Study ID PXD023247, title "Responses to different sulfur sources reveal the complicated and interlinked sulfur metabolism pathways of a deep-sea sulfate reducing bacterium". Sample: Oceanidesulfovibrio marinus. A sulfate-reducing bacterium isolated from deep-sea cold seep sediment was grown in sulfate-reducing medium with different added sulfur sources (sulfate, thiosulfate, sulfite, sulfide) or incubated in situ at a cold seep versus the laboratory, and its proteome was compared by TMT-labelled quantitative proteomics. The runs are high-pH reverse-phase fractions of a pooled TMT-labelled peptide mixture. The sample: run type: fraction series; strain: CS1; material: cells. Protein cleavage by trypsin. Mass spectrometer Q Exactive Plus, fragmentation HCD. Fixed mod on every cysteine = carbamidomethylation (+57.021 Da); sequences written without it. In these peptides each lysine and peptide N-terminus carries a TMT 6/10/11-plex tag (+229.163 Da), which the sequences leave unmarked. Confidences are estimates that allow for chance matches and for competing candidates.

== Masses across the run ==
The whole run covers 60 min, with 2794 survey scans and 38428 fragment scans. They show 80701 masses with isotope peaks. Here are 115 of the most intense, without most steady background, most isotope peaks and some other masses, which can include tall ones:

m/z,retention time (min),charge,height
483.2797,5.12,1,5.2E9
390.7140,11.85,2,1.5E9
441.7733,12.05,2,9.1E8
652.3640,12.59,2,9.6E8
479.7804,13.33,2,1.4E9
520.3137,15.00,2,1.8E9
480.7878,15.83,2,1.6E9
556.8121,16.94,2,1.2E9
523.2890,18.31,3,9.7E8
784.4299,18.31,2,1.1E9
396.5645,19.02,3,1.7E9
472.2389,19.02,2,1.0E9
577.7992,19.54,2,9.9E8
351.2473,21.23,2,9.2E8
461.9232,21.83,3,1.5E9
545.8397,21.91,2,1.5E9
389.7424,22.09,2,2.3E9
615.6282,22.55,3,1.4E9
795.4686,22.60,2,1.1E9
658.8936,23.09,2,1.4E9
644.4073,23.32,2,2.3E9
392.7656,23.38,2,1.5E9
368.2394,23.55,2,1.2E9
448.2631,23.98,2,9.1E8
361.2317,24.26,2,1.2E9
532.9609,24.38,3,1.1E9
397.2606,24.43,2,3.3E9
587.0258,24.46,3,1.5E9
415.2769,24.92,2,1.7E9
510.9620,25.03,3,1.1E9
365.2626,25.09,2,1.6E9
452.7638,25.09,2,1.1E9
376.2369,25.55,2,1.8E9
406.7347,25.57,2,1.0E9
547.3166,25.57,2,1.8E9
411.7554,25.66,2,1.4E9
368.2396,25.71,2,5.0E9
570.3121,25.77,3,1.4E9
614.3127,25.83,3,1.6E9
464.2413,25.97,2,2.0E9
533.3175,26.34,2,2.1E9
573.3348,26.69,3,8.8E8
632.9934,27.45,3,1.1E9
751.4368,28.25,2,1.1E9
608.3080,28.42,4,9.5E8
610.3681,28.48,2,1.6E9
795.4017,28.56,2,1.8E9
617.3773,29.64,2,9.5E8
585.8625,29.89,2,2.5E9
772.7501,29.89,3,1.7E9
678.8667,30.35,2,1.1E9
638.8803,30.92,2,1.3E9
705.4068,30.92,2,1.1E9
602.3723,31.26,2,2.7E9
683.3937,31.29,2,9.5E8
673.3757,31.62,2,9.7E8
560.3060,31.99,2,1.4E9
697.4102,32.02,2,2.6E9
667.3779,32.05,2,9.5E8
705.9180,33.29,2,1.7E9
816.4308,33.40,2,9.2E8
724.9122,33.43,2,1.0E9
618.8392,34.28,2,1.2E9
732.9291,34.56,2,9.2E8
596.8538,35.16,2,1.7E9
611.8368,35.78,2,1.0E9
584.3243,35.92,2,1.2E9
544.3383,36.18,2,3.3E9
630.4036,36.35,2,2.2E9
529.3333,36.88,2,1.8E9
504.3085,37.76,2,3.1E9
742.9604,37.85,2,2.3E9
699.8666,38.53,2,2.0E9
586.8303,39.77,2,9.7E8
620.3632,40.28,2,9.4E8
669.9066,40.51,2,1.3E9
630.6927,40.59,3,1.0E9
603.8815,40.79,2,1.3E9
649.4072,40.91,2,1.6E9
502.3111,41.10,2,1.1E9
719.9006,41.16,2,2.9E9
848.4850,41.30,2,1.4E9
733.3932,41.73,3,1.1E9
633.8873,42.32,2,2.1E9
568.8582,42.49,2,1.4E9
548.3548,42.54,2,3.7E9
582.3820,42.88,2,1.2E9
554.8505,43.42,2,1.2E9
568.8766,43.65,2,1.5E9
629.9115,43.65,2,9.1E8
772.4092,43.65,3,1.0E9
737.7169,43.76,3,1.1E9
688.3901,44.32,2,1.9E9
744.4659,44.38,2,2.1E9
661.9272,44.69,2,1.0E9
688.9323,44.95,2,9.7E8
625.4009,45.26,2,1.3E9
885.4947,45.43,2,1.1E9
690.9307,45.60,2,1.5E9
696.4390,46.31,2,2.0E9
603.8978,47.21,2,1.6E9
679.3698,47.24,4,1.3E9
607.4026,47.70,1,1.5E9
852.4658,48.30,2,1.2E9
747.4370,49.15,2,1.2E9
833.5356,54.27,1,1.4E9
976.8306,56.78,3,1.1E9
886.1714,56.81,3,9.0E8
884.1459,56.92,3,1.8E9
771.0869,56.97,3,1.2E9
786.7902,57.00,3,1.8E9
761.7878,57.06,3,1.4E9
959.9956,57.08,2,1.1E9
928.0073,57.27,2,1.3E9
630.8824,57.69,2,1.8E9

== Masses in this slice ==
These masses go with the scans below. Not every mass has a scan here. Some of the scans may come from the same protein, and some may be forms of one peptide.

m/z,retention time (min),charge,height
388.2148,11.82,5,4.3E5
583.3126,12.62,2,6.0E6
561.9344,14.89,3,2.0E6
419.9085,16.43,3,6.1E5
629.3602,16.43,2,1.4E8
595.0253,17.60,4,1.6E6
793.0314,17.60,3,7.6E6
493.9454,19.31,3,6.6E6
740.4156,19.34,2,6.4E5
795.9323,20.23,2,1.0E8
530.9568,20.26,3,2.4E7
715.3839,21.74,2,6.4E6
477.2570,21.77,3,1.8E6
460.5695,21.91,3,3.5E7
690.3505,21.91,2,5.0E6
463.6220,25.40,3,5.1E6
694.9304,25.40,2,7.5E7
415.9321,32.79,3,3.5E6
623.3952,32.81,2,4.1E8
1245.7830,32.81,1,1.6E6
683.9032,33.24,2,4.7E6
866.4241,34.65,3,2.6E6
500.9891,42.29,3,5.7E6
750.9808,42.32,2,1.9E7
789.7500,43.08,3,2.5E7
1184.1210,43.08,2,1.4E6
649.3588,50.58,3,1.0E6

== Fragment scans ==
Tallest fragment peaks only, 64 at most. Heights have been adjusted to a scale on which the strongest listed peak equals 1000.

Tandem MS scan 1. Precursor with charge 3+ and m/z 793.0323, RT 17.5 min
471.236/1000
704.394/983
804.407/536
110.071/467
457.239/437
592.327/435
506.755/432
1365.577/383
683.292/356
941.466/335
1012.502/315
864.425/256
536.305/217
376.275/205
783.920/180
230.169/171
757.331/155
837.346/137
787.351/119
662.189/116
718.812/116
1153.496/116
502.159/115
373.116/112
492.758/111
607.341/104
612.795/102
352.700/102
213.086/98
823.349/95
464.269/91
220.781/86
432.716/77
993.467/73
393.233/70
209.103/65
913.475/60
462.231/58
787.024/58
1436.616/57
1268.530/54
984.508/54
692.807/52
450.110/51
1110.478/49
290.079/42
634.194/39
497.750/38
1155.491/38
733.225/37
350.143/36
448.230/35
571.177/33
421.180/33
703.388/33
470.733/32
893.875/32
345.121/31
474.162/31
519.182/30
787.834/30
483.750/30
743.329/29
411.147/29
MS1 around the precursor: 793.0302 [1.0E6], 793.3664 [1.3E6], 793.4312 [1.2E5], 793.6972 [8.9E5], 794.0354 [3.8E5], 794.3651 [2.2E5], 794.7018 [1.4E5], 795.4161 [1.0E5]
Match: YAQPDHAPDCECPACK (confidence 0.99)
From: GAK system XXXCH domain-containing protein (DQK91_12515, A0A6P1ZH89)
Assignments: 376.275 = y1, 536.305 = y2, 607.341 = y3, 704.394 = y4, 352.700 = y4++, 864.425 = y5, 432.716 = y5++, 993.467 = y6, 1153.496 = y7, 1268.530 = y8, 1365.577 = y9, 683.292 = y9++, 1436.616 = y10, 718.812 = y10++, 393.233 = b1, 464.269 = b2, 592.327 = b3, 804.407 = b5, 941.466 = b6, 471.236 = b6++, 1012.502 = b7, 506.755 = b7++, 612.795 = b9++, 692.807 = b10++, 757.331 = b11++, 837.346 = b12++, 462.231 = b6-H2O++, 497.750 = b7-H2O++, 913.475 = a6, 984.508 = a7, 787.024 = p-H2O+++, 209.103 = int(HA), 213.086 = int(PD), 290.079 = int(CE), 350.143 = int(PDH), 373.116 = int(PDC), 421.180 = int(PDHA), 450.110 = int(CEC), 502.159 = int(PDCE), 662.189 = int(PDCEC), 110.071 = imm H, 230.169 = cleaved tag

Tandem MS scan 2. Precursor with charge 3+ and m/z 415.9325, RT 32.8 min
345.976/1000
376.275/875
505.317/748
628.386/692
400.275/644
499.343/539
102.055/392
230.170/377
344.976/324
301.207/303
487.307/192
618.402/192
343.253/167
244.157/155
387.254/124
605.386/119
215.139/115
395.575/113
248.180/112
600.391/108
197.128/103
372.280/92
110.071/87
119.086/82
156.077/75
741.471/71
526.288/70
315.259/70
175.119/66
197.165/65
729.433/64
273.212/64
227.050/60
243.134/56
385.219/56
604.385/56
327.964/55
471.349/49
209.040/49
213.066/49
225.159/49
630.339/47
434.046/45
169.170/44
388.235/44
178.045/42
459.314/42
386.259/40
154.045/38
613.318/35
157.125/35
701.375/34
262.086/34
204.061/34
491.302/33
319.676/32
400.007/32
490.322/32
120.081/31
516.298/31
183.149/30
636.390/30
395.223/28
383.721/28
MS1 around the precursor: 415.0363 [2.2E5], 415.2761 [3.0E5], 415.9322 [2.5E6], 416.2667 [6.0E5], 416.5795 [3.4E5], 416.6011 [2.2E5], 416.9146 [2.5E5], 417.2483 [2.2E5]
Match: AVVELEK (confidence 0.99)
From: HAMP domain-containing protein (E8L03_10470, A0ABX6NFI5)
Assignments: 376.275 = y1, 505.317 = y2, 618.402 = y3, 301.207 = b1, 400.275 = b2, 499.343 = b3, 628.386 = b4, 741.471 = b5, 487.307 = y2-H2O, 244.157 = y2-H2O++, 600.391 = y3-H2O, 729.433 = y4-H2O, 273.212 = a1, 372.280 = a2, 471.349 = a3, 215.139 = int(EL-CO), 243.134 = int(EL), 102.055 = imm E, 230.170 = cleaved tag

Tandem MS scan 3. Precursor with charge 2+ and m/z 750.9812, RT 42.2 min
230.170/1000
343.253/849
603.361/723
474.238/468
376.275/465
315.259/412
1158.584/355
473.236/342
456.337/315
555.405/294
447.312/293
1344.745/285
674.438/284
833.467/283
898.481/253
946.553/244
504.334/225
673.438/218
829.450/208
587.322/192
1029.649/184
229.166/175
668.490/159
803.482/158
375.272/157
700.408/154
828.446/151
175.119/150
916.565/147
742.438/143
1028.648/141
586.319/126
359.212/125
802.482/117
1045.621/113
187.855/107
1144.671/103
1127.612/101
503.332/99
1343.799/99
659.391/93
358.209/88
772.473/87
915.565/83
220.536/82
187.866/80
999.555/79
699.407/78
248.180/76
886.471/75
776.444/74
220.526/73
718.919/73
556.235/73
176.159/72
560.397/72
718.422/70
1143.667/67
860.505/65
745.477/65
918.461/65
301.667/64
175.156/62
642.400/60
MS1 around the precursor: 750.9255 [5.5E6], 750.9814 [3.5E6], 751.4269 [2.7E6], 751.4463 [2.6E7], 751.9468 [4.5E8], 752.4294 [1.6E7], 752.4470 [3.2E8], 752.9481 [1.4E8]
Match: LLVLGGSQGAK (confidence 0.99)
From: UDP-N-acetylglucosamine--N-acetylmuramyl-(pentapeptide) pyrophosphoryl-undecaprenol N-acetylglucosamine transferase (murG, A0A6P1ZN05)
Assignments: 376.275 = y1, 447.312 = y2, 504.334 = y3, 776.444 = y6, 833.467 = y7, 946.553 = y8, 1045.621 = y9, 343.253 = b1, 456.337 = b2, 555.405 = b3, 668.490 = b4, 315.259 = a1, 230.170 = cleaved tag
Probable second peptide in the scan: EDILEGLQK/2 at m/z 751.95, with 474.238 = b2, 587.322 = b3, 674.438 = y4, 700.408 = b4, 803.482 = y5, 829.450 = b5, 886.471 = b6, 916.565 = y6, 999.555 = b7, 1029.649 = y7, 1127.612 = b8, 1144.671 = y8

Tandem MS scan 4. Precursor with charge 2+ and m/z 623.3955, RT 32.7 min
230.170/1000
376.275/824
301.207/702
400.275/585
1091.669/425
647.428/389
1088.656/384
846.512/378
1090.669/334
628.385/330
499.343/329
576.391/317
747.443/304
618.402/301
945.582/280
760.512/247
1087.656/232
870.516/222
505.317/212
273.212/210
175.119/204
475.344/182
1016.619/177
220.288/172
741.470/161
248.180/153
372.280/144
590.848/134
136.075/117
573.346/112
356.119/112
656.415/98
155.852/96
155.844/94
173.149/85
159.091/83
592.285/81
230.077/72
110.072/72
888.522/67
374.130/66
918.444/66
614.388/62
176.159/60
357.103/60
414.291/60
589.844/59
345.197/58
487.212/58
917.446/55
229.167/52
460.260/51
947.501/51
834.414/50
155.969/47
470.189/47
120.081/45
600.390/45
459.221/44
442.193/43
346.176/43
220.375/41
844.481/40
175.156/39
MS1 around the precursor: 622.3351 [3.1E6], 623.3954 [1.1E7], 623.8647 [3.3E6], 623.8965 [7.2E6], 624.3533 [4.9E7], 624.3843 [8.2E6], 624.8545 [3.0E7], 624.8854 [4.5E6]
The same neutral mass as scan 2, in a different charge state and at about the same time. The peaks in common include that scan's b1, b2, b3, b4, b5, y1, y2 and y3.
Match: AVVELEK (confidence 0.99)
From: HAMP domain-containing protein (E8L03_10470, A0ABX6NFI5)
Assignments: 376.275 = y1, 505.317 = y2, 618.402 = y3, 747.443 = y4, 846.512 = y5, 945.582 = y6, 301.207 = b1, 400.275 = b2, 499.343 = b3, 628.385 = b4, 741.470 = b5, 870.516 = b6, 600.390 = y3-H2O, 273.212 = a1, 372.280 = a2, 614.388 = p-H2O++, 230.170 = cleaved tag
Probable second peptide in the scan: ALLEMGTQR/2 at m/z 624.35, with 175.119 = y1, 414.291 = b2, 592.285 = y5, 656.415 = b4, 834.414 = y7, 844.481 = b6, 947.501 = y8

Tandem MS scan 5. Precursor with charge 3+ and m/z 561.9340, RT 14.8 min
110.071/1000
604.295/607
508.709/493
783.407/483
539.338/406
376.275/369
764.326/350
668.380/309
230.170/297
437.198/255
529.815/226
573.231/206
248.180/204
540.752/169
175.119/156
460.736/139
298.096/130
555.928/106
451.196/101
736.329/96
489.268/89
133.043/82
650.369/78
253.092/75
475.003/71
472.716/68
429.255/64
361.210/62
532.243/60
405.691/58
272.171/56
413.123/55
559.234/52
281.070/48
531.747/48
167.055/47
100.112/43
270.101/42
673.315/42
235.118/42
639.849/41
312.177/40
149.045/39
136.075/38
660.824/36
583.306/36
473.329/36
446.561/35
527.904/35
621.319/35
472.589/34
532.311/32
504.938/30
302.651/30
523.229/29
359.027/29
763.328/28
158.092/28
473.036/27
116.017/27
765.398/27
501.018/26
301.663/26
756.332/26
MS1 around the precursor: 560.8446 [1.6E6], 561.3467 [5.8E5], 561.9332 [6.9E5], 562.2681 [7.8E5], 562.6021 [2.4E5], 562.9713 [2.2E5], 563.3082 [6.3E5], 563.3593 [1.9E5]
Match: MQDCHDEYK (confidence 0.99)
From: GAK system XXXCH domain-containing protein (DQK91_12515, A0A6P1ZH89)
Assignments: 376.275 = y1, 539.338 = y2, 668.380 = y3, 783.407 = y4, 460.736 = y5++, 540.752 = y6++, 361.210 = b1, 489.268 = b2, 604.295 = b3, 764.326 = b4, 451.196 = b5++, 508.709 = b6++, 573.231 = b7++, 650.369 = y3-H2O, 765.398 = y4-H2O, 531.747 = y6-H2O++, 532.243 = y6-NH3++, 736.329 = a4, 555.928 = p-H2O+++, 253.092 = int(HD), 270.101 = int(CH-CO), 298.096 = int(CH), 413.123 = int(DCH), 110.071 = imm H, 133.043 = imm C(cam), 136.075 = imm Y, 230.170 = cleaved tag

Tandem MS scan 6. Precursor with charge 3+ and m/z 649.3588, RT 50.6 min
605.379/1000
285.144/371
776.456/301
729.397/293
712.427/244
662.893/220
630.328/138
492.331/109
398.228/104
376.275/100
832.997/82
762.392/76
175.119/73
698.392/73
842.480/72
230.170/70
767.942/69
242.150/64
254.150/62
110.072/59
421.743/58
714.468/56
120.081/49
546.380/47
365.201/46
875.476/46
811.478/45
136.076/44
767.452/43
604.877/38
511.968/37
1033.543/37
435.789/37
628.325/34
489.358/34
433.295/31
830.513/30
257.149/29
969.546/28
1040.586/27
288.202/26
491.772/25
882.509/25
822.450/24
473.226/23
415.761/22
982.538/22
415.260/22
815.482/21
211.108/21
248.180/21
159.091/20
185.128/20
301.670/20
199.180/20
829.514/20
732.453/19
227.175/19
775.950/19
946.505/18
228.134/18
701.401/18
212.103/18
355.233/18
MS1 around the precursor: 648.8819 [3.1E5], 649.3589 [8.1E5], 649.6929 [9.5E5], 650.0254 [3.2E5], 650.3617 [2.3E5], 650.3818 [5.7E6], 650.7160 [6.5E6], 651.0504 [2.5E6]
Match: DEVGVLASALNNM[+15.9949]VLR (confidence 0.99)
From: HAMP domain-containing protein (E8L03_10470, A0ABX6NFI5)
Assignments: 175.119 = y1, 288.202 = y2, 762.392 = y6, 875.476 = y7, 946.505 = y8, 1033.543 = y9, 630.328 = b4, 729.397 = b5, 842.480 = b6, 698.392 = y6-CH4SO, 811.478 = y7-CH4SO, 882.509 = y8-CH4SO, 969.546 = y9-CH4SO, 1040.586 = y10-CH4SO, 982.538 = b8-H2O, 701.401 = a5, 230.170 = cleaved tag

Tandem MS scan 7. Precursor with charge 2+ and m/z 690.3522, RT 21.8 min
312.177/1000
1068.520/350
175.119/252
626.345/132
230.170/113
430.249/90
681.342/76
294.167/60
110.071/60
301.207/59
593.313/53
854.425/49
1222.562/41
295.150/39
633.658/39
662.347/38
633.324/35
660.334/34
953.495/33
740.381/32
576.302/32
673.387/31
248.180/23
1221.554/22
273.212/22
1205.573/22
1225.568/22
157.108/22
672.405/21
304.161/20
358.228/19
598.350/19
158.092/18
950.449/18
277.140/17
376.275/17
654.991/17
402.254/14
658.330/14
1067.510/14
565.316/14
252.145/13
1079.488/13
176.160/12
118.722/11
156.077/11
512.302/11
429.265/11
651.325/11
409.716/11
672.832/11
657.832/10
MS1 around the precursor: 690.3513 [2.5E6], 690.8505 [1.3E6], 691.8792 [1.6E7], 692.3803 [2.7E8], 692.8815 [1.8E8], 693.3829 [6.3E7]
Match: AEYFNVDHR (confidence 0.99)
From: Uncharacterized protein (E8L03_18035, A0ABX6NJF0)
Assignments: 175.119 = y1, 312.177 = y2, 950.449 = y7, 1079.488 = y8, 301.207 = b1, 430.249 = b2, 593.313 = b3, 740.381 = b4, 854.425 = b5, 953.495 = b6, 1068.520 = b7, 1205.573 = b8, 157.108 = y1-H2O, 158.092 = y1-NH3, 294.167 = y2-H2O, 295.150 = y2-NH3, 273.212 = a1, 402.254 = a2, 565.316 = a3, 681.342 = p-H2O++, 110.071 = imm H, 230.170 = cleaved tag

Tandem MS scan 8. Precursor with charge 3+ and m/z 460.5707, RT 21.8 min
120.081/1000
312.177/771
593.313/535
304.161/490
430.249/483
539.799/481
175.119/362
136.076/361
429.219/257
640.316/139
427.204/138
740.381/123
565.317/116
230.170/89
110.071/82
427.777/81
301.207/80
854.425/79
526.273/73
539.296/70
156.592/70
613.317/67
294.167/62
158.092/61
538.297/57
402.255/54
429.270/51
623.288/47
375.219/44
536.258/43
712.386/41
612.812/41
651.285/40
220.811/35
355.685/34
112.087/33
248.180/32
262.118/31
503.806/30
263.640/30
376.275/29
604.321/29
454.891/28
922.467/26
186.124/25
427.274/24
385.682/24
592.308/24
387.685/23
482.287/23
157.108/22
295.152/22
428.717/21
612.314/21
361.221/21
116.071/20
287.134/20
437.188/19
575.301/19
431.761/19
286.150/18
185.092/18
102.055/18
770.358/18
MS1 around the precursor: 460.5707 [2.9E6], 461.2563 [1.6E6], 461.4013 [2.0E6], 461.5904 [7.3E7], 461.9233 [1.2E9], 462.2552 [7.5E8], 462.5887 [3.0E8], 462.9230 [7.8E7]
Same neutral mass as scan 7, in a different charge state and at about the same time. Recurring here: that scan's b1, b2, b3, b4, b5, y1 and y2.
Match: AEYFNVDHR (confidence 0.99)
From: Uncharacterized protein (E8L03_18035, A0ABX6NJF0)
Assignments: 175.119 = y1, 312.177 = y2, 156.592 = y2++, 427.204 = y3, 526.273 = y4, 263.640 = y4++, 640.316 = y5, 301.207 = b1, 430.249 = b2, 593.313 = b3, 740.381 = b4, 854.425 = b5, 157.108 = y1-H2O, 158.092 = y1-NH3, 294.167 = y2-H2O, 295.152 = y2-NH3, 623.288 = y5-NH3, 770.358 = y6-NH3, 385.682 = y6-NH3++, 575.301 = b3-H2O, 402.255 = a2, 565.317 = a3, 712.386 = a4, 454.891 = p-NH3+++, 262.118 = int(FN), 102.055 = imm E, 110.071 = imm H, 112.087 = imm R-NH3, 120.081 = imm F, 136.076 = imm Y, 230.170 = cleaved tag

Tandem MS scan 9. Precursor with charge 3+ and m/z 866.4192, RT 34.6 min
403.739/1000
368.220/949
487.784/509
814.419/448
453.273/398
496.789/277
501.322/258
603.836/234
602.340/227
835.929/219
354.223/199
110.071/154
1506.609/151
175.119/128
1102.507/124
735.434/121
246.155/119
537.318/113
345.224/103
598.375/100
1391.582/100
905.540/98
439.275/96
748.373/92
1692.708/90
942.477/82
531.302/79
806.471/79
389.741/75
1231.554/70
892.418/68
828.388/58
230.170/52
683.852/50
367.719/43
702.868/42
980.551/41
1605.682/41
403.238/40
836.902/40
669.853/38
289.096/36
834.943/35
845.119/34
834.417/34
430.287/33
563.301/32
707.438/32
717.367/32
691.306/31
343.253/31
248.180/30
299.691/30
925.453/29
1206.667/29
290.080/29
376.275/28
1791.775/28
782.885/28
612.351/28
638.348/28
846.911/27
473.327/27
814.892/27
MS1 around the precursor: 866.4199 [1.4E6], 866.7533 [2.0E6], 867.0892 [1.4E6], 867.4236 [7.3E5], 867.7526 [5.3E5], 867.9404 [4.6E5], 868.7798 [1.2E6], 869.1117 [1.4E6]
Match: LSAPHAVSVDCECQPDAWVAR (confidence 0.99)
From: Glycerophosphodiester phosphodiesterase (E8L03_02530, A0ABX6NCG4)
Assignments: 175.119 = y1, 246.155 = y2, 345.224 = y3, 531.302 = y4, 602.340 = y5, 717.367 = y6, 814.419 = y7, 942.477 = y8, 1102.507 = y9, 1231.554 = y10, 1391.582 = y11, 1506.609 = y12, 1605.682 = y13, 1692.708 = y14, 1791.775 = y15, 343.253 = b1, 430.287 = b2, 501.322 = b3, 598.375 = b4, 735.434 = b5, 368.220 = b5++, 806.471 = b6, 403.739 = b6++, 905.540 = b7, 453.273 = b7++, 496.789 = b8++, 1206.667 = b10, 603.836 = b10++, 683.852 = b11++, 748.373 = b12++, 828.388 = b13++, 892.418 = b14++, 925.453 = y8-NH3, 487.784 = b8-H2O++, 537.318 = b9-H2O++, 473.327 = a3, 707.438 = a5, 289.096 = int(CQ), 290.080 = int(CE), 110.071 = imm H, 230.170 = cleaved tag

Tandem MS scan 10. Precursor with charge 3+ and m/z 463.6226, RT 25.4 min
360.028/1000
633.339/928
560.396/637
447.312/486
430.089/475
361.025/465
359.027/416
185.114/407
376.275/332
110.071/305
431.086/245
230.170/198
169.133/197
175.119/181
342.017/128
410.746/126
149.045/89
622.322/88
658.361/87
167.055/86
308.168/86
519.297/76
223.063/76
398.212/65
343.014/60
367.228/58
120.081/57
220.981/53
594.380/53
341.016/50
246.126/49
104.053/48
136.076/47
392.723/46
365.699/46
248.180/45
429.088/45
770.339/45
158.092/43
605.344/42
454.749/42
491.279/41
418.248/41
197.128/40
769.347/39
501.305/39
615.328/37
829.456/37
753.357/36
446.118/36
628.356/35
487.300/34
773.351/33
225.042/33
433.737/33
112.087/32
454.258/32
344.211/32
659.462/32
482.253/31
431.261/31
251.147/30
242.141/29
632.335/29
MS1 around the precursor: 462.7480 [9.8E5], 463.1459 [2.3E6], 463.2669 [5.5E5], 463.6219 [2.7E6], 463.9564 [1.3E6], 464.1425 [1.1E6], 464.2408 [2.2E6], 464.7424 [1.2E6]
Match: STTNPVIAK (confidence 0.99)
From: HAMP domain-containing protein (E8L03_10470, A0ABX6NFI5)
Assignments: 376.275 = y1, 447.312 = y2, 560.396 = y3, 659.462 = y4, 418.248 = b2, 519.297 = b3, 633.339 = b4, 829.456 = b6, 615.328 = b4-H2O, 605.344 = a4, 230.170 = cleaved tag

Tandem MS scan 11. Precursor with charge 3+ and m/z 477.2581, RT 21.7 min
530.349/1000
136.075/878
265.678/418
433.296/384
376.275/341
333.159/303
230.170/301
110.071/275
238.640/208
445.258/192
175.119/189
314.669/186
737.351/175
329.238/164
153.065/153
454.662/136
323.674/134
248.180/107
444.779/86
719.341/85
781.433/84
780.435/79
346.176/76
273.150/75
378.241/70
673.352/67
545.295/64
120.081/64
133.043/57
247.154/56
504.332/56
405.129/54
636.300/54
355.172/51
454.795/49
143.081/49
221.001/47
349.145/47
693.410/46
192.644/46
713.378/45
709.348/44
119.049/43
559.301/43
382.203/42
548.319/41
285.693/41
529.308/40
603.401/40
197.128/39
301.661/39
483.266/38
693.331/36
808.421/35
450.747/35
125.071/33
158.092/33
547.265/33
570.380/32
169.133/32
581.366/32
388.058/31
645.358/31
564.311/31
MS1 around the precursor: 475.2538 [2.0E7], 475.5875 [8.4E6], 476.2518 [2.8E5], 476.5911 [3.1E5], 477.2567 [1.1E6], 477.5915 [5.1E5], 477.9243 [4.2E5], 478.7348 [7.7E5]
Match: VM[+15.9949]CTYPGK (confidence 0.99)
From: GAK system XXXCH domain-containing protein (DQK91_12515, A0A6P1ZH89)
Assignments: 376.275 = y1, 433.296 = y2, 530.349 = y3, 265.678 = y3++, 693.410 = y4, 329.238 = b1, 636.300 = b3, 737.351 = b4, 673.352 = b4-CH4SO, 719.341 = b4-H2O, 133.043 = imm C(cam), 136.075 = imm Y, 230.170 = cleaved tag

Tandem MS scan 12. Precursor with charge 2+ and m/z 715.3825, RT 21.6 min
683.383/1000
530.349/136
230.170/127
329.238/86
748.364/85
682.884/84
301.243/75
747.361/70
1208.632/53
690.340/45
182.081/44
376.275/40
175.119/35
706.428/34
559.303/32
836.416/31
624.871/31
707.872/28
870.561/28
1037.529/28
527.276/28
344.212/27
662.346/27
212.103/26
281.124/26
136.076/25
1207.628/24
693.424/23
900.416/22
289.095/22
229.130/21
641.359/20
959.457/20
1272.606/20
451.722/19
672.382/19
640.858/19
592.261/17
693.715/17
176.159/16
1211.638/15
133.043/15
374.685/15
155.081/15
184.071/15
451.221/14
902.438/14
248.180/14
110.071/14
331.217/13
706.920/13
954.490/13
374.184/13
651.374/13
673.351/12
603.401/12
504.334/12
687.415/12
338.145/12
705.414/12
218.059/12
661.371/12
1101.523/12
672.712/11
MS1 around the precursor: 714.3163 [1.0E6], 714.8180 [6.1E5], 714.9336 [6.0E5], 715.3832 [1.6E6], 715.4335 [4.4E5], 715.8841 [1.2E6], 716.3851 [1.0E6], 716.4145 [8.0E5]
Same neutral mass as scan 11, at another charge and at about the same time. Shared peaks include scan 11's b1, y1 and y3.
Match: VM[+15.9949]CTYPGK (confidence 0.99)
From: GAK system XXXCH domain-containing protein (DQK91_12515, A0A6P1ZH89)
Assignments: 376.275 = y1, 530.349 = y3, 954.490 = y6, 1101.523 = y7, 329.238 = b1, 900.416 = b5, 1037.529 = y7-CH4SO, 673.351 = b4-CH4SO, 836.416 = b5-CH4SO, 301.243 = a1, 683.383 = p-CH4SO++, 133.043 = imm C(cam), 136.076 = imm Y, 230.170 = cleaved tag

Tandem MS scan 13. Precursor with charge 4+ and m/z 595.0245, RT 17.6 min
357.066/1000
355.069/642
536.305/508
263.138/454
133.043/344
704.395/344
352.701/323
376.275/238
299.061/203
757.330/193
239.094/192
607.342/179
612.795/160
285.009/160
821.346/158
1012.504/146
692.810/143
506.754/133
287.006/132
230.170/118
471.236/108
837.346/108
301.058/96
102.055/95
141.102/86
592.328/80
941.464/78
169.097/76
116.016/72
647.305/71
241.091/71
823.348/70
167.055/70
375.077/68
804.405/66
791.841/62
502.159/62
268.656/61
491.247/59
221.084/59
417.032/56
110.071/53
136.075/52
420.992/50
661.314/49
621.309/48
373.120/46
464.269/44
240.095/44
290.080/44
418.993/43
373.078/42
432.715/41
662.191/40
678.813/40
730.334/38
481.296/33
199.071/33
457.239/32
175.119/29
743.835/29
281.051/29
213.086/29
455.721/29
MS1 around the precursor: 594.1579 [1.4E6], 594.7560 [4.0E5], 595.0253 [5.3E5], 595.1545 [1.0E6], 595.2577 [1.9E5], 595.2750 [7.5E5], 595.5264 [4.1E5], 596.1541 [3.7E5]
Same neutral mass as scan 1, at another charge and at about the same time. Shared peaks include scan 1's b11++, b12++, y1, y2, y3, y4, y4++ and y5++.
Match: YAQPDHAPDCECPACK (confidence 0.99)
From: GAK system XXXCH domain-containing protein (DQK91_12515, A0A6P1ZH89)
Assignments: 376.275 = y1, 536.305 = y2, 268.656 = y2++, 607.342 = y3, 704.395 = y4, 352.701 = y4++, 432.715 = y5++, 464.269 = b2, 592.328 = b3, 804.405 = b5, 941.464 = b6, 471.236 = b6++, 1012.504 = b7, 506.754 = b7++, 612.795 = b9++, 692.810 = b10++, 757.330 = b11++, 837.346 = b12++, 373.120 = int(PDC), 502.159 = int(PDCE), 662.191 = int(PDCEC), 102.055 = imm E, 110.071 = imm H, 133.043 = imm C(cam), 136.075 = imm Y, 230.170 = cleaved tag

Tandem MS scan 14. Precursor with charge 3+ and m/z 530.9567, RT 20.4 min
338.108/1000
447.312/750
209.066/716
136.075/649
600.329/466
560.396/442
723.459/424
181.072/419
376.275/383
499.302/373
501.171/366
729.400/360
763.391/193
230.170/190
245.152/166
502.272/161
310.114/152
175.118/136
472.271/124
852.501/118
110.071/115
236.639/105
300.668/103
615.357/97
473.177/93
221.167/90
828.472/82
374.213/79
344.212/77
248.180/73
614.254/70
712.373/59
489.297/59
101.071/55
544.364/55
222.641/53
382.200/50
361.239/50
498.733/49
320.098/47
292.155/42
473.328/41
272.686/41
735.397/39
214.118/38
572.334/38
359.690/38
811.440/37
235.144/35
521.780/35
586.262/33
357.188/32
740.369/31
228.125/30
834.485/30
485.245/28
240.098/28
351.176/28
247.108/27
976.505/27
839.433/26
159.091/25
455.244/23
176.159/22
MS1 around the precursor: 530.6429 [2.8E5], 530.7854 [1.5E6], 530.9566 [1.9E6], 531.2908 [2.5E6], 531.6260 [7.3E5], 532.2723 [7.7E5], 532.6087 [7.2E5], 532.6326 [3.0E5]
Match: NQQYVNLQQAR (confidence 0.99)
From: HAMP domain-containing protein (E8L03_10470, A0ABX6NFI5)
Assignments: 175.118 = y1, 374.213 = y3, 502.272 = y4, 615.357 = y5, 729.400 = y6, 828.472 = y7, 344.212 = b1, 472.271 = b2, 600.329 = b3, 763.391 = b4, 976.505 = b6, 357.188 = y3-NH3, 485.245 = y4-NH3, 712.373 = y6-NH3, 811.440 = y7-NH3, 455.244 = b2-NH3, 572.334 = a3, 735.397 = a4, 101.071 = imm Q, 136.075 = imm Y, 230.170 = cleaved tag

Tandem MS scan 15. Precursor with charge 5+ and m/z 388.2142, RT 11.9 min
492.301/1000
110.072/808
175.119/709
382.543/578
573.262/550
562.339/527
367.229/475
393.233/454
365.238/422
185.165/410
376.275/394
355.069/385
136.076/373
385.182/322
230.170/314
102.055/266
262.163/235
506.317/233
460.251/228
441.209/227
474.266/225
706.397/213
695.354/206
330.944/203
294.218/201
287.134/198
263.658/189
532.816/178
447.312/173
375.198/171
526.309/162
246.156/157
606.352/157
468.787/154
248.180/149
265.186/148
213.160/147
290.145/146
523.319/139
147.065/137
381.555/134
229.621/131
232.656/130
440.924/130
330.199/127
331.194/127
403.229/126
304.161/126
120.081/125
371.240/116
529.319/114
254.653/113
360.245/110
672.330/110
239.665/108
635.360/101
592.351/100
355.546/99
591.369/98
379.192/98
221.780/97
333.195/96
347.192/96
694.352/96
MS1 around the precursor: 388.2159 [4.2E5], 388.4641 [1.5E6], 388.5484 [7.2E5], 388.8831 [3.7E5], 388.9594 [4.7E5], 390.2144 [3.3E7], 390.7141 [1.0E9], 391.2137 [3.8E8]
Match: KPHDQFHEAVDR (confidence 0.99)
From: HAMP domain-containing protein (E8L03_10470, A0ABX6NFI5)
Assignments: 175.119 = y1, 290.145 = y2, 460.251 = y4, 294.218 = b1++, 468.787 = b4++, 532.816 = b5++, 355.546 = b5+++, 606.352 = b6++, 102.055 = imm E, 110.072 = imm H, 120.081 = imm F, 230.170 = cleaved tag

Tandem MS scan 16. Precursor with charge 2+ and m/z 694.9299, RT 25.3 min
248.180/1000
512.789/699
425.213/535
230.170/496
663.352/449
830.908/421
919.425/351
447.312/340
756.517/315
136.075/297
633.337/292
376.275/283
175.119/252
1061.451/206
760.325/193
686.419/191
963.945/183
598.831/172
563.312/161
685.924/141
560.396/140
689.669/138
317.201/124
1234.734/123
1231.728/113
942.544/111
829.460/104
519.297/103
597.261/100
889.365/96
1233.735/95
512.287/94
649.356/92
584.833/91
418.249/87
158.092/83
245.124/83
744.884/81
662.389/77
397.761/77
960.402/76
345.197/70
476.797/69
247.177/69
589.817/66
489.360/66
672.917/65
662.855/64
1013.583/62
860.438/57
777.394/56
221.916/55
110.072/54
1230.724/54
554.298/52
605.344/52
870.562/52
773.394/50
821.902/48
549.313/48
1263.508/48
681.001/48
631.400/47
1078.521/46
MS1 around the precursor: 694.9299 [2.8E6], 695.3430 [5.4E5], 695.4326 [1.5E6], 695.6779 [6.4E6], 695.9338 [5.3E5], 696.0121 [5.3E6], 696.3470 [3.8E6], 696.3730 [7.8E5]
The same neutral mass as scan 10, at another charge and at about the same time. Shared peaks include scan 10's b2, b3, b4, b6, y1, y2 and y3.
Match: STTNPVIAK (confidence 0.99)
From: HAMP domain-containing protein (E8L03_10470, A0ABX6NFI5)
Assignments: 376.275 = y1, 447.312 = y2, 560.396 = y3, 756.517 = y5, 870.562 = y6, 317.201 = b1, 418.249 = b2, 519.297 = b3, 633.337 = b4, 829.460 = b6, 942.544 = b7, 1013.583 = b8, 605.344 = a4, 685.924 = p-H2O++, 686.419 = p-NH3++, 230.170 = cleaved tag

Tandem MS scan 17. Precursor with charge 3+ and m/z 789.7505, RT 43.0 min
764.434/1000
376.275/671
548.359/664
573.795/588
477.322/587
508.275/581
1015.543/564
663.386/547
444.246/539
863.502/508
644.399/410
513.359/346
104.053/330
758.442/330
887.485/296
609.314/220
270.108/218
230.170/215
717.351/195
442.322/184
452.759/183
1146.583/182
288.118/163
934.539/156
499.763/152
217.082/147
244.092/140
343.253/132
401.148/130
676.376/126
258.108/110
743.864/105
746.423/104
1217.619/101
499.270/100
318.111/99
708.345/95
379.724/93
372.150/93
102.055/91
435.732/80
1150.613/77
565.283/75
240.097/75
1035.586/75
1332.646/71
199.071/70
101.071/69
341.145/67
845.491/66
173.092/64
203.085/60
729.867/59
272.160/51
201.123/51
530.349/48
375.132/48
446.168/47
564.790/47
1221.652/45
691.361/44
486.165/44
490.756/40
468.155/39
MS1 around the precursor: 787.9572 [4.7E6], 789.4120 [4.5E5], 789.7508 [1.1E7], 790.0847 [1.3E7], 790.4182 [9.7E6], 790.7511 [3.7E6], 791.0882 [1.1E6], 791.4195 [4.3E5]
Match: IVAMNEQMADTAVTDATK (confidence 0.99)
From: HAMP domain-containing protein (E8L03_10470, A0ABX6NFI5)
Assignments: 376.275 = y1, 477.322 = y2, 548.359 = y3, 663.386 = y4, 764.434 = y5, 863.502 = y6, 934.539 = y7, 1035.586 = y8, 1150.613 = y9, 1221.652 = y10, 343.253 = b1, 442.322 = b2, 513.359 = b3, 644.399 = b4, 758.442 = b5, 887.485 = b6, 1015.543 = b7, 1146.583 = b8, 1217.619 = b9, 1332.646 = b10, 530.349 = y3-H2O, 746.423 = y5-H2O, 845.491 = y6-H2O, 173.092 = int(TA), 199.071 = int(DT-H2O), 201.123 = int(VT), 203.085 = int(AM), 217.082 = int(DT), 240.097 = int(EQ-H2O), 244.092 = int(NE), 258.108 = int(EQ), 270.108 = int(ADT-H2O), 272.160 = int(TAV), 288.118 = int(ADT), 318.111 = int(MAD), 372.150 = int(NEQ), 375.132 = int(MNE), 446.168 = int(AMNE), 101.071 = imm Q, 102.055 = imm E, 104.053 = imm M, 230.170 = cleaved tag

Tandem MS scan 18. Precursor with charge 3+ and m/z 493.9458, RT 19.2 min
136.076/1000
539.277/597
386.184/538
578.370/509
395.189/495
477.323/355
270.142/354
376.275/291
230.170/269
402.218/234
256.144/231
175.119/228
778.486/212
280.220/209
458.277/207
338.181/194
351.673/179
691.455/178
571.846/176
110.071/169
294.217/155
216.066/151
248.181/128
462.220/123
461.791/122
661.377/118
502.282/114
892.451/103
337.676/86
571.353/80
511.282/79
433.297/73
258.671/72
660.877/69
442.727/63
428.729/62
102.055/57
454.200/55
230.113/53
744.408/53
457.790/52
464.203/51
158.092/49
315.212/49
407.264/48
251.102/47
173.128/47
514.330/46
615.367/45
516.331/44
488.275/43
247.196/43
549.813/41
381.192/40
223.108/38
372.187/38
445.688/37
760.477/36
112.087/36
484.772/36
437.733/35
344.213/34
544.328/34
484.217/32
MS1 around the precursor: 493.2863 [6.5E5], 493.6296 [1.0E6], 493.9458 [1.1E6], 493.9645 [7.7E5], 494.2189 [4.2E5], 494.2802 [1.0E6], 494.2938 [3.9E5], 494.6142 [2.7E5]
Match: GDHYSLTTK (confidence 0.99)
From: HAMP domain-containing protein (E8L03_10470, A0ABX6NFI5)
Assignments: 376.275 = y1, 477.323 = y2, 578.370 = y3, 691.455 = y4, 778.486 = y5, 402.218 = b2, 539.277 = b3, 270.142 = b3++, 351.673 = b4++, 395.189 = b5++, 760.477 = y5-H2O, 386.184 = b5-H2O++, 442.727 = b6-H2O++, 511.282 = a3, 223.108 = int(YS-CO), 251.102 = int(YS), 110.071 = imm H, 136.076 = imm Y, 230.170 = cleaved tag

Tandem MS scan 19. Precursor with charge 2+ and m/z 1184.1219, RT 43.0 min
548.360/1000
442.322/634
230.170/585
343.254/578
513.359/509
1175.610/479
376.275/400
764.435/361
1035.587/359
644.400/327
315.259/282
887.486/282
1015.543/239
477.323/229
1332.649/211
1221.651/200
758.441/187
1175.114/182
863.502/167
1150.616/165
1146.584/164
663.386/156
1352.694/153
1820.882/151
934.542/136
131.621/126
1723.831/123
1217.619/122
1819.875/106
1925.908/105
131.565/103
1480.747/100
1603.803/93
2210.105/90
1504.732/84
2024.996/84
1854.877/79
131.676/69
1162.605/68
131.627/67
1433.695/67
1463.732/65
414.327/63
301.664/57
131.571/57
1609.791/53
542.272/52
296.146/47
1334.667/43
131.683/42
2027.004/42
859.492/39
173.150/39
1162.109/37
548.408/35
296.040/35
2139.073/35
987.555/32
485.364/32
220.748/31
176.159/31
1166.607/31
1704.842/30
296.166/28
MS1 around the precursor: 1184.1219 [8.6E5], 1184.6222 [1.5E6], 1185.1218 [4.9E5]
The same neutral mass as scan 17, at another charge and at about the same time. Shared peaks include that scan's y3, y4, y5, y6, y7, y8, y9 and y10.
Match: IVAMNEQMADTAVTDATK (confidence 0.99)
From: HAMP domain-containing protein (E8L03_10470, A0ABX6NFI5)
Assignments: 376.275 = y1, 477.323 = y2, 548.360 = y3, 663.386 = y4, 764.435 = y5, 863.502 = y6, 934.542 = y7, 1035.587 = y8, 1150.616 = y9, 1221.651 = y10, 1352.694 = y11, 1480.747 = y12, 1609.791 = y13, 1723.831 = y14, 1854.877 = y15, 1925.908 = y16, 2024.996 = y17, 343.254 = b1, 442.322 = b2, 513.359 = b3, 644.400 = b4, 758.441 = b5, 887.486 = b6, 1015.543 = b7, 1146.584 = b8, 1217.619 = b9, 1332.649 = b10, 1433.695 = b11, 1504.732 = b12, 1603.803 = b13, 1704.842 = b14, 1819.875 = b15, 1463.732 = y12-NH3, 315.259 = a1, 414.327 = a2, 485.364 = a3, 859.492 = a6, 1175.114 = p-H2O++, 1175.610 = p-NH3++, 230.170 = cleaved tag, 1820.882 = b15 iso1

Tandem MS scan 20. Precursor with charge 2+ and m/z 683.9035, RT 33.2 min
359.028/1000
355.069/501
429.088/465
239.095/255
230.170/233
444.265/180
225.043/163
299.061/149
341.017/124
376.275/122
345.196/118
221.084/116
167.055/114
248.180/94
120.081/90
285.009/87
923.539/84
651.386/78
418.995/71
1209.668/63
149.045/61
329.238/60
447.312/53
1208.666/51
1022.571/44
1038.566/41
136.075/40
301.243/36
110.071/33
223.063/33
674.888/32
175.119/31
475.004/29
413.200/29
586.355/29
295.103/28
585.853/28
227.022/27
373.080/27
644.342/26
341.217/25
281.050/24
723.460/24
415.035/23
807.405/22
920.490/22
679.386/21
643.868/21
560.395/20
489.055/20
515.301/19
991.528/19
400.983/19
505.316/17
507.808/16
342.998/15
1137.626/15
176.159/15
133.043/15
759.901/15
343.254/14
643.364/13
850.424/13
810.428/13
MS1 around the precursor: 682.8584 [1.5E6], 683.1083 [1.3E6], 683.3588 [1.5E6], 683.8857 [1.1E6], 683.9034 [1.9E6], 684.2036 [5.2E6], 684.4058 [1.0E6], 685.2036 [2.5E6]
Match: VN[+0.9840]AEYLAK (confidence 0.99)
From: UDP-N-acetylglucosamine--N-acetylmuramyl-(pentapeptide) pyrophosphoryl-undecaprenol N-acetylglucosamine transferase (murG, A0A6P1ZN05)
Assignments: 376.275 = y1, 447.312 = y2, 560.395 = y3, 723.460 = y4, 923.539 = y6, 1038.566 = y7, 329.238 = b1, 444.265 = b2, 515.301 = b3, 644.342 = b4, 807.405 = b5, 920.490 = b6, 991.528 = b7, 301.243 = a1, 136.075 = imm Y, 230.170 = cleaved tag

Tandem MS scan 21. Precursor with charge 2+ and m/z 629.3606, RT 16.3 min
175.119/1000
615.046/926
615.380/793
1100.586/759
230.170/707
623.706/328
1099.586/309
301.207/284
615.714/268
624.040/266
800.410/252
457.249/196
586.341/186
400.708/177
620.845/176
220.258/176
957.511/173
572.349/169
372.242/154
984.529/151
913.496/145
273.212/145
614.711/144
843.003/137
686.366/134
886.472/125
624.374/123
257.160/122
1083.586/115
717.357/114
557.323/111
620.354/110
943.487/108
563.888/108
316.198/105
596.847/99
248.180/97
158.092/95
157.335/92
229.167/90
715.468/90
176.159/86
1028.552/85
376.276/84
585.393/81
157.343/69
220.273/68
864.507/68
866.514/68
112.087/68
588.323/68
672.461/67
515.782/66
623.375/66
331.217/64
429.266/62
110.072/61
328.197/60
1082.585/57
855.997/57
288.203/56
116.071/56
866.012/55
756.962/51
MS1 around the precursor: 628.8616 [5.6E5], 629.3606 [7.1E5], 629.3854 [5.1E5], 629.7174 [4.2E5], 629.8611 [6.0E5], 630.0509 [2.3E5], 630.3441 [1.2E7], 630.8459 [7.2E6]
Match: AAGQENLAVR (confidence 0.99)
From: DUF5667 domain-containing protein (E8L03_20170, A0ABX6NK98)
Assignments: 175.119 = y1, 572.349 = y5, 886.472 = y8, 957.511 = y9, 301.207 = b1, 372.242 = b2, 429.266 = b3, 557.323 = b4, 686.366 = b5, 800.410 = b6, 913.496 = b7, 984.529 = b8, 158.092 = y1-NH3, 257.160 = y2-NH3, 328.197 = y3-NH3, 273.212 = a1, 620.354 = p-H2O++, 620.845 = p-NH3++, 112.087 = imm R-NH3, 230.170 = cleaved tag

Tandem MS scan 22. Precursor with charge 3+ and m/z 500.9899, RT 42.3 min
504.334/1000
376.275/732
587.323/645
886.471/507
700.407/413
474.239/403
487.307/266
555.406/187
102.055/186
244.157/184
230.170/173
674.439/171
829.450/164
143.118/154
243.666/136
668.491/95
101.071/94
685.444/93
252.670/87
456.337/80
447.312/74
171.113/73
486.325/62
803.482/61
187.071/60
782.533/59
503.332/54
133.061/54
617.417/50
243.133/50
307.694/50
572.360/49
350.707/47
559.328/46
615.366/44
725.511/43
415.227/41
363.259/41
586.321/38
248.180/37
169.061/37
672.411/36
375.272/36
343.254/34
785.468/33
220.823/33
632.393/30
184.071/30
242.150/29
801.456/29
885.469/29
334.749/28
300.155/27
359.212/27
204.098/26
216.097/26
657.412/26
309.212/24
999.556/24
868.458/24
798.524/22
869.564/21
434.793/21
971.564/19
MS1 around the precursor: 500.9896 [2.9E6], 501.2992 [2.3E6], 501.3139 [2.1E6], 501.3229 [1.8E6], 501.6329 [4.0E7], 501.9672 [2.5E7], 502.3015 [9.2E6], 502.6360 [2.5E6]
Same neutral mass as scan 3, in a different charge state and at about the same time. Shared peaks include scan 3's b1, b2, b3, b4, y1, y2 and y3.
Match: LLVLGGSQGAK (confidence 0.99)
From: UDP-N-acetylglucosamine--N-acetylmuramyl-(pentapeptide) pyrophosphoryl-undecaprenol N-acetylglucosamine transferase (murG, A0A6P1ZN05)
Assignments: 376.275 = y1, 447.312 = y2, 504.334 = y3, 252.670 = y3++, 632.393 = y4, 343.254 = b1, 456.337 = b2, 555.406 = b3, 668.491 = b4, 725.511 = b5, 782.533 = b6, 869.564 = b7, 486.325 = y3-H2O, 487.307 = y3-NH3, 244.157 = y3-NH3++, 615.366 = y4-NH3, 101.071 = imm Q, 230.170 = cleaved tag

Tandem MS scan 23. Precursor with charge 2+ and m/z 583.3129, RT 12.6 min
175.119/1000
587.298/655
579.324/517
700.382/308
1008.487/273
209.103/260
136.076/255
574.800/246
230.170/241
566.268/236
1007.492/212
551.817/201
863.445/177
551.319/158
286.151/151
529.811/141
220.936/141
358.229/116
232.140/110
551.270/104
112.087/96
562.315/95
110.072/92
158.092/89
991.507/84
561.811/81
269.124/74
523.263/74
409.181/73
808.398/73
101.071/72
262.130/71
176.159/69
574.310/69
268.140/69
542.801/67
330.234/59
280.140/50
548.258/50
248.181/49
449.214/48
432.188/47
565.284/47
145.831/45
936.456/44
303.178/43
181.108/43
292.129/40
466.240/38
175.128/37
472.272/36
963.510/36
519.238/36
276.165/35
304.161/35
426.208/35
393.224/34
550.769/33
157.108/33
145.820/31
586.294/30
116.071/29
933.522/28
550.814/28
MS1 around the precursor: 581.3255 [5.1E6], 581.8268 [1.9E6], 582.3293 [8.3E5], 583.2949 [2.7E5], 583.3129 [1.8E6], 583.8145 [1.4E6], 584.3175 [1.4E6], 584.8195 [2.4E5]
Match: QNDLYQR (confidence 0.99)
From: GAK system XXXCH domain-containing protein (DQK91_12515, A0A6P1ZH89)
Assignments: 175.119 = y1, 303.178 = y2, 466.240 = y3, 579.324 = y4, 808.398 = y6, 358.229 = b1, 472.272 = b2, 587.298 = b3, 700.382 = b4, 863.445 = b5, 991.507 = b6, 157.108 = y1-H2O, 158.092 = y1-NH3, 286.151 = y2-NH3, 449.214 = y3-NH3, 330.234 = a1, 963.510 = a6, 574.310 = p-H2O++, 574.800 = p-NH3++, 292.129 = int(YQ), 101.071 = imm Q, 112.087 = imm R-NH3, 136.076 = imm Y, 230.170 = cleaved tag

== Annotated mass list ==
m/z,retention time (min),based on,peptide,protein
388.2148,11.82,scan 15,KPHDQFHEAVDR,HAMP domain-containing protein (A0ABX6NFI5)
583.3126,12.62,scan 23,QNDLYQR,GAK system XXXCH domain-containing protein (A0A6P1ZH89)
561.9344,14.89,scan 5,MQDCHDEYK,GAK system XXXCH domain-containing protein (A0A6P1ZH89)
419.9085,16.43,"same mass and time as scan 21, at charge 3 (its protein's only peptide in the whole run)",AAGQENLAVR,DUF5667 domain-containing protein (A0ABX6NK98) (rests on one peptide)
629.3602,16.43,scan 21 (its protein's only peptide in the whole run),AAGQENLAVR,DUF5667 domain-containing protein (A0ABX6NK98) (rests on one peptide)
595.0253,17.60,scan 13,YAQPDHAPDCECPACK,GAK system XXXCH domain-containing protein (A0A6P1ZH89)
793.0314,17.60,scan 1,YAQPDHAPDCECPACK,GAK system XXXCH domain-containing protein (A0A6P1ZH89)
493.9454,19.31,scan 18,GDHYSLTTK,HAMP domain-containing protein (A0ABX6NFI5)
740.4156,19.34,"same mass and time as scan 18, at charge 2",GDHYSLTTK,HAMP domain-containing protein (A0ABX6NFI5)
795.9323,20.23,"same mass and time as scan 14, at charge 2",NQQYVNLQQAR,HAMP domain-containing protein (A0ABX6NFI5)
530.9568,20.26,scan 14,NQQYVNLQQAR,HAMP domain-containing protein (A0ABX6NFI5)
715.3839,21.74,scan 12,VM[+15.9949]CTYPGK,GAK system XXXCH domain-containing protein (A0A6P1ZH89)
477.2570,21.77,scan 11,VM[+15.9949]CTYPGK,GAK system XXXCH domain-containing protein (A0A6P1ZH89)
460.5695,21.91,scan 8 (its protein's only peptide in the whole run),AEYFNVDHR,Uncharacterized protein (A0ABX6NJF0) (rests on one peptide)
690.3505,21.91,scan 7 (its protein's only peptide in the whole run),AEYFNVDHR,Uncharacterized protein (A0ABX6NJF0) (rests on one peptide)
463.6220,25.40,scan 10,STTNPVIAK,HAMP domain-containing protein (A0ABX6NFI5)
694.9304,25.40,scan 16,STTNPVIAK,HAMP domain-containing protein (A0ABX6NFI5)
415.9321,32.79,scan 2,AVVELEK,HAMP domain-containing protein (A0ABX6NFI5)
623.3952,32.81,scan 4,AVVELEK,HAMP domain-containing protein (A0ABX6NFI5)
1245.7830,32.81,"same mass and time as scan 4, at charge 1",AVVELEK,HAMP domain-containing protein (A0ABX6NFI5)
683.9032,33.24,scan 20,VN[+0.9840]AEYLAK,murG
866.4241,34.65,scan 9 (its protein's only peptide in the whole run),LSAPHAVSVDCECQPDAWVAR,Glycerophosphodiester phosphodiesterase (A0ABX6NCG4) (rests on one peptide)
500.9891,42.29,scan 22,LLVLGGSQGAK,murG
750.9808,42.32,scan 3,LLVLGGSQGAK,murG
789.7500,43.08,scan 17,IVAMNEQMADTAVTDATK,HAMP domain-containing protein (A0ABX6NFI5)
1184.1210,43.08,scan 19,IVAMNEQMADTAVTDATK,HAMP domain-containing protein (A0ABX6NFI5)
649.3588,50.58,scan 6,DEVGVLASALNNM[+15.9949]VLR,HAMP domain-containing protein (A0ABX6NFI5)

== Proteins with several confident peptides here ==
- Scans 1, 5, 11, 12, 13 and 23: 4 peptides of GAK system XXXCH domain-containing protein (DQK91_12515, A0A6P1ZH89). These scans cover residues 68-83, 136-143 and 174-189 of its 189 residues.
- Scans 2, 4, 6, 10, 14, 15, 16, 17, 18 and 19: 7 peptides of HAMP domain-containing protein (E8L03_10470, A0ABX6NFI5). These scans cover residues 81-91, 158-166, 196-204, 211-222, 286-310 and 370-385 of its 685 residues.
- Scans 3, 20 and 22: 2 peptides of UDP-N-acetylglucosamine--N-acetylmuramyl-(pentapeptide) pyrophosphoryl-undecaprenol N-acetylglucosamine transferase (murG, A0A6P1ZN05). These scans cover residues 185-195 and 295-302 of its 361 residues.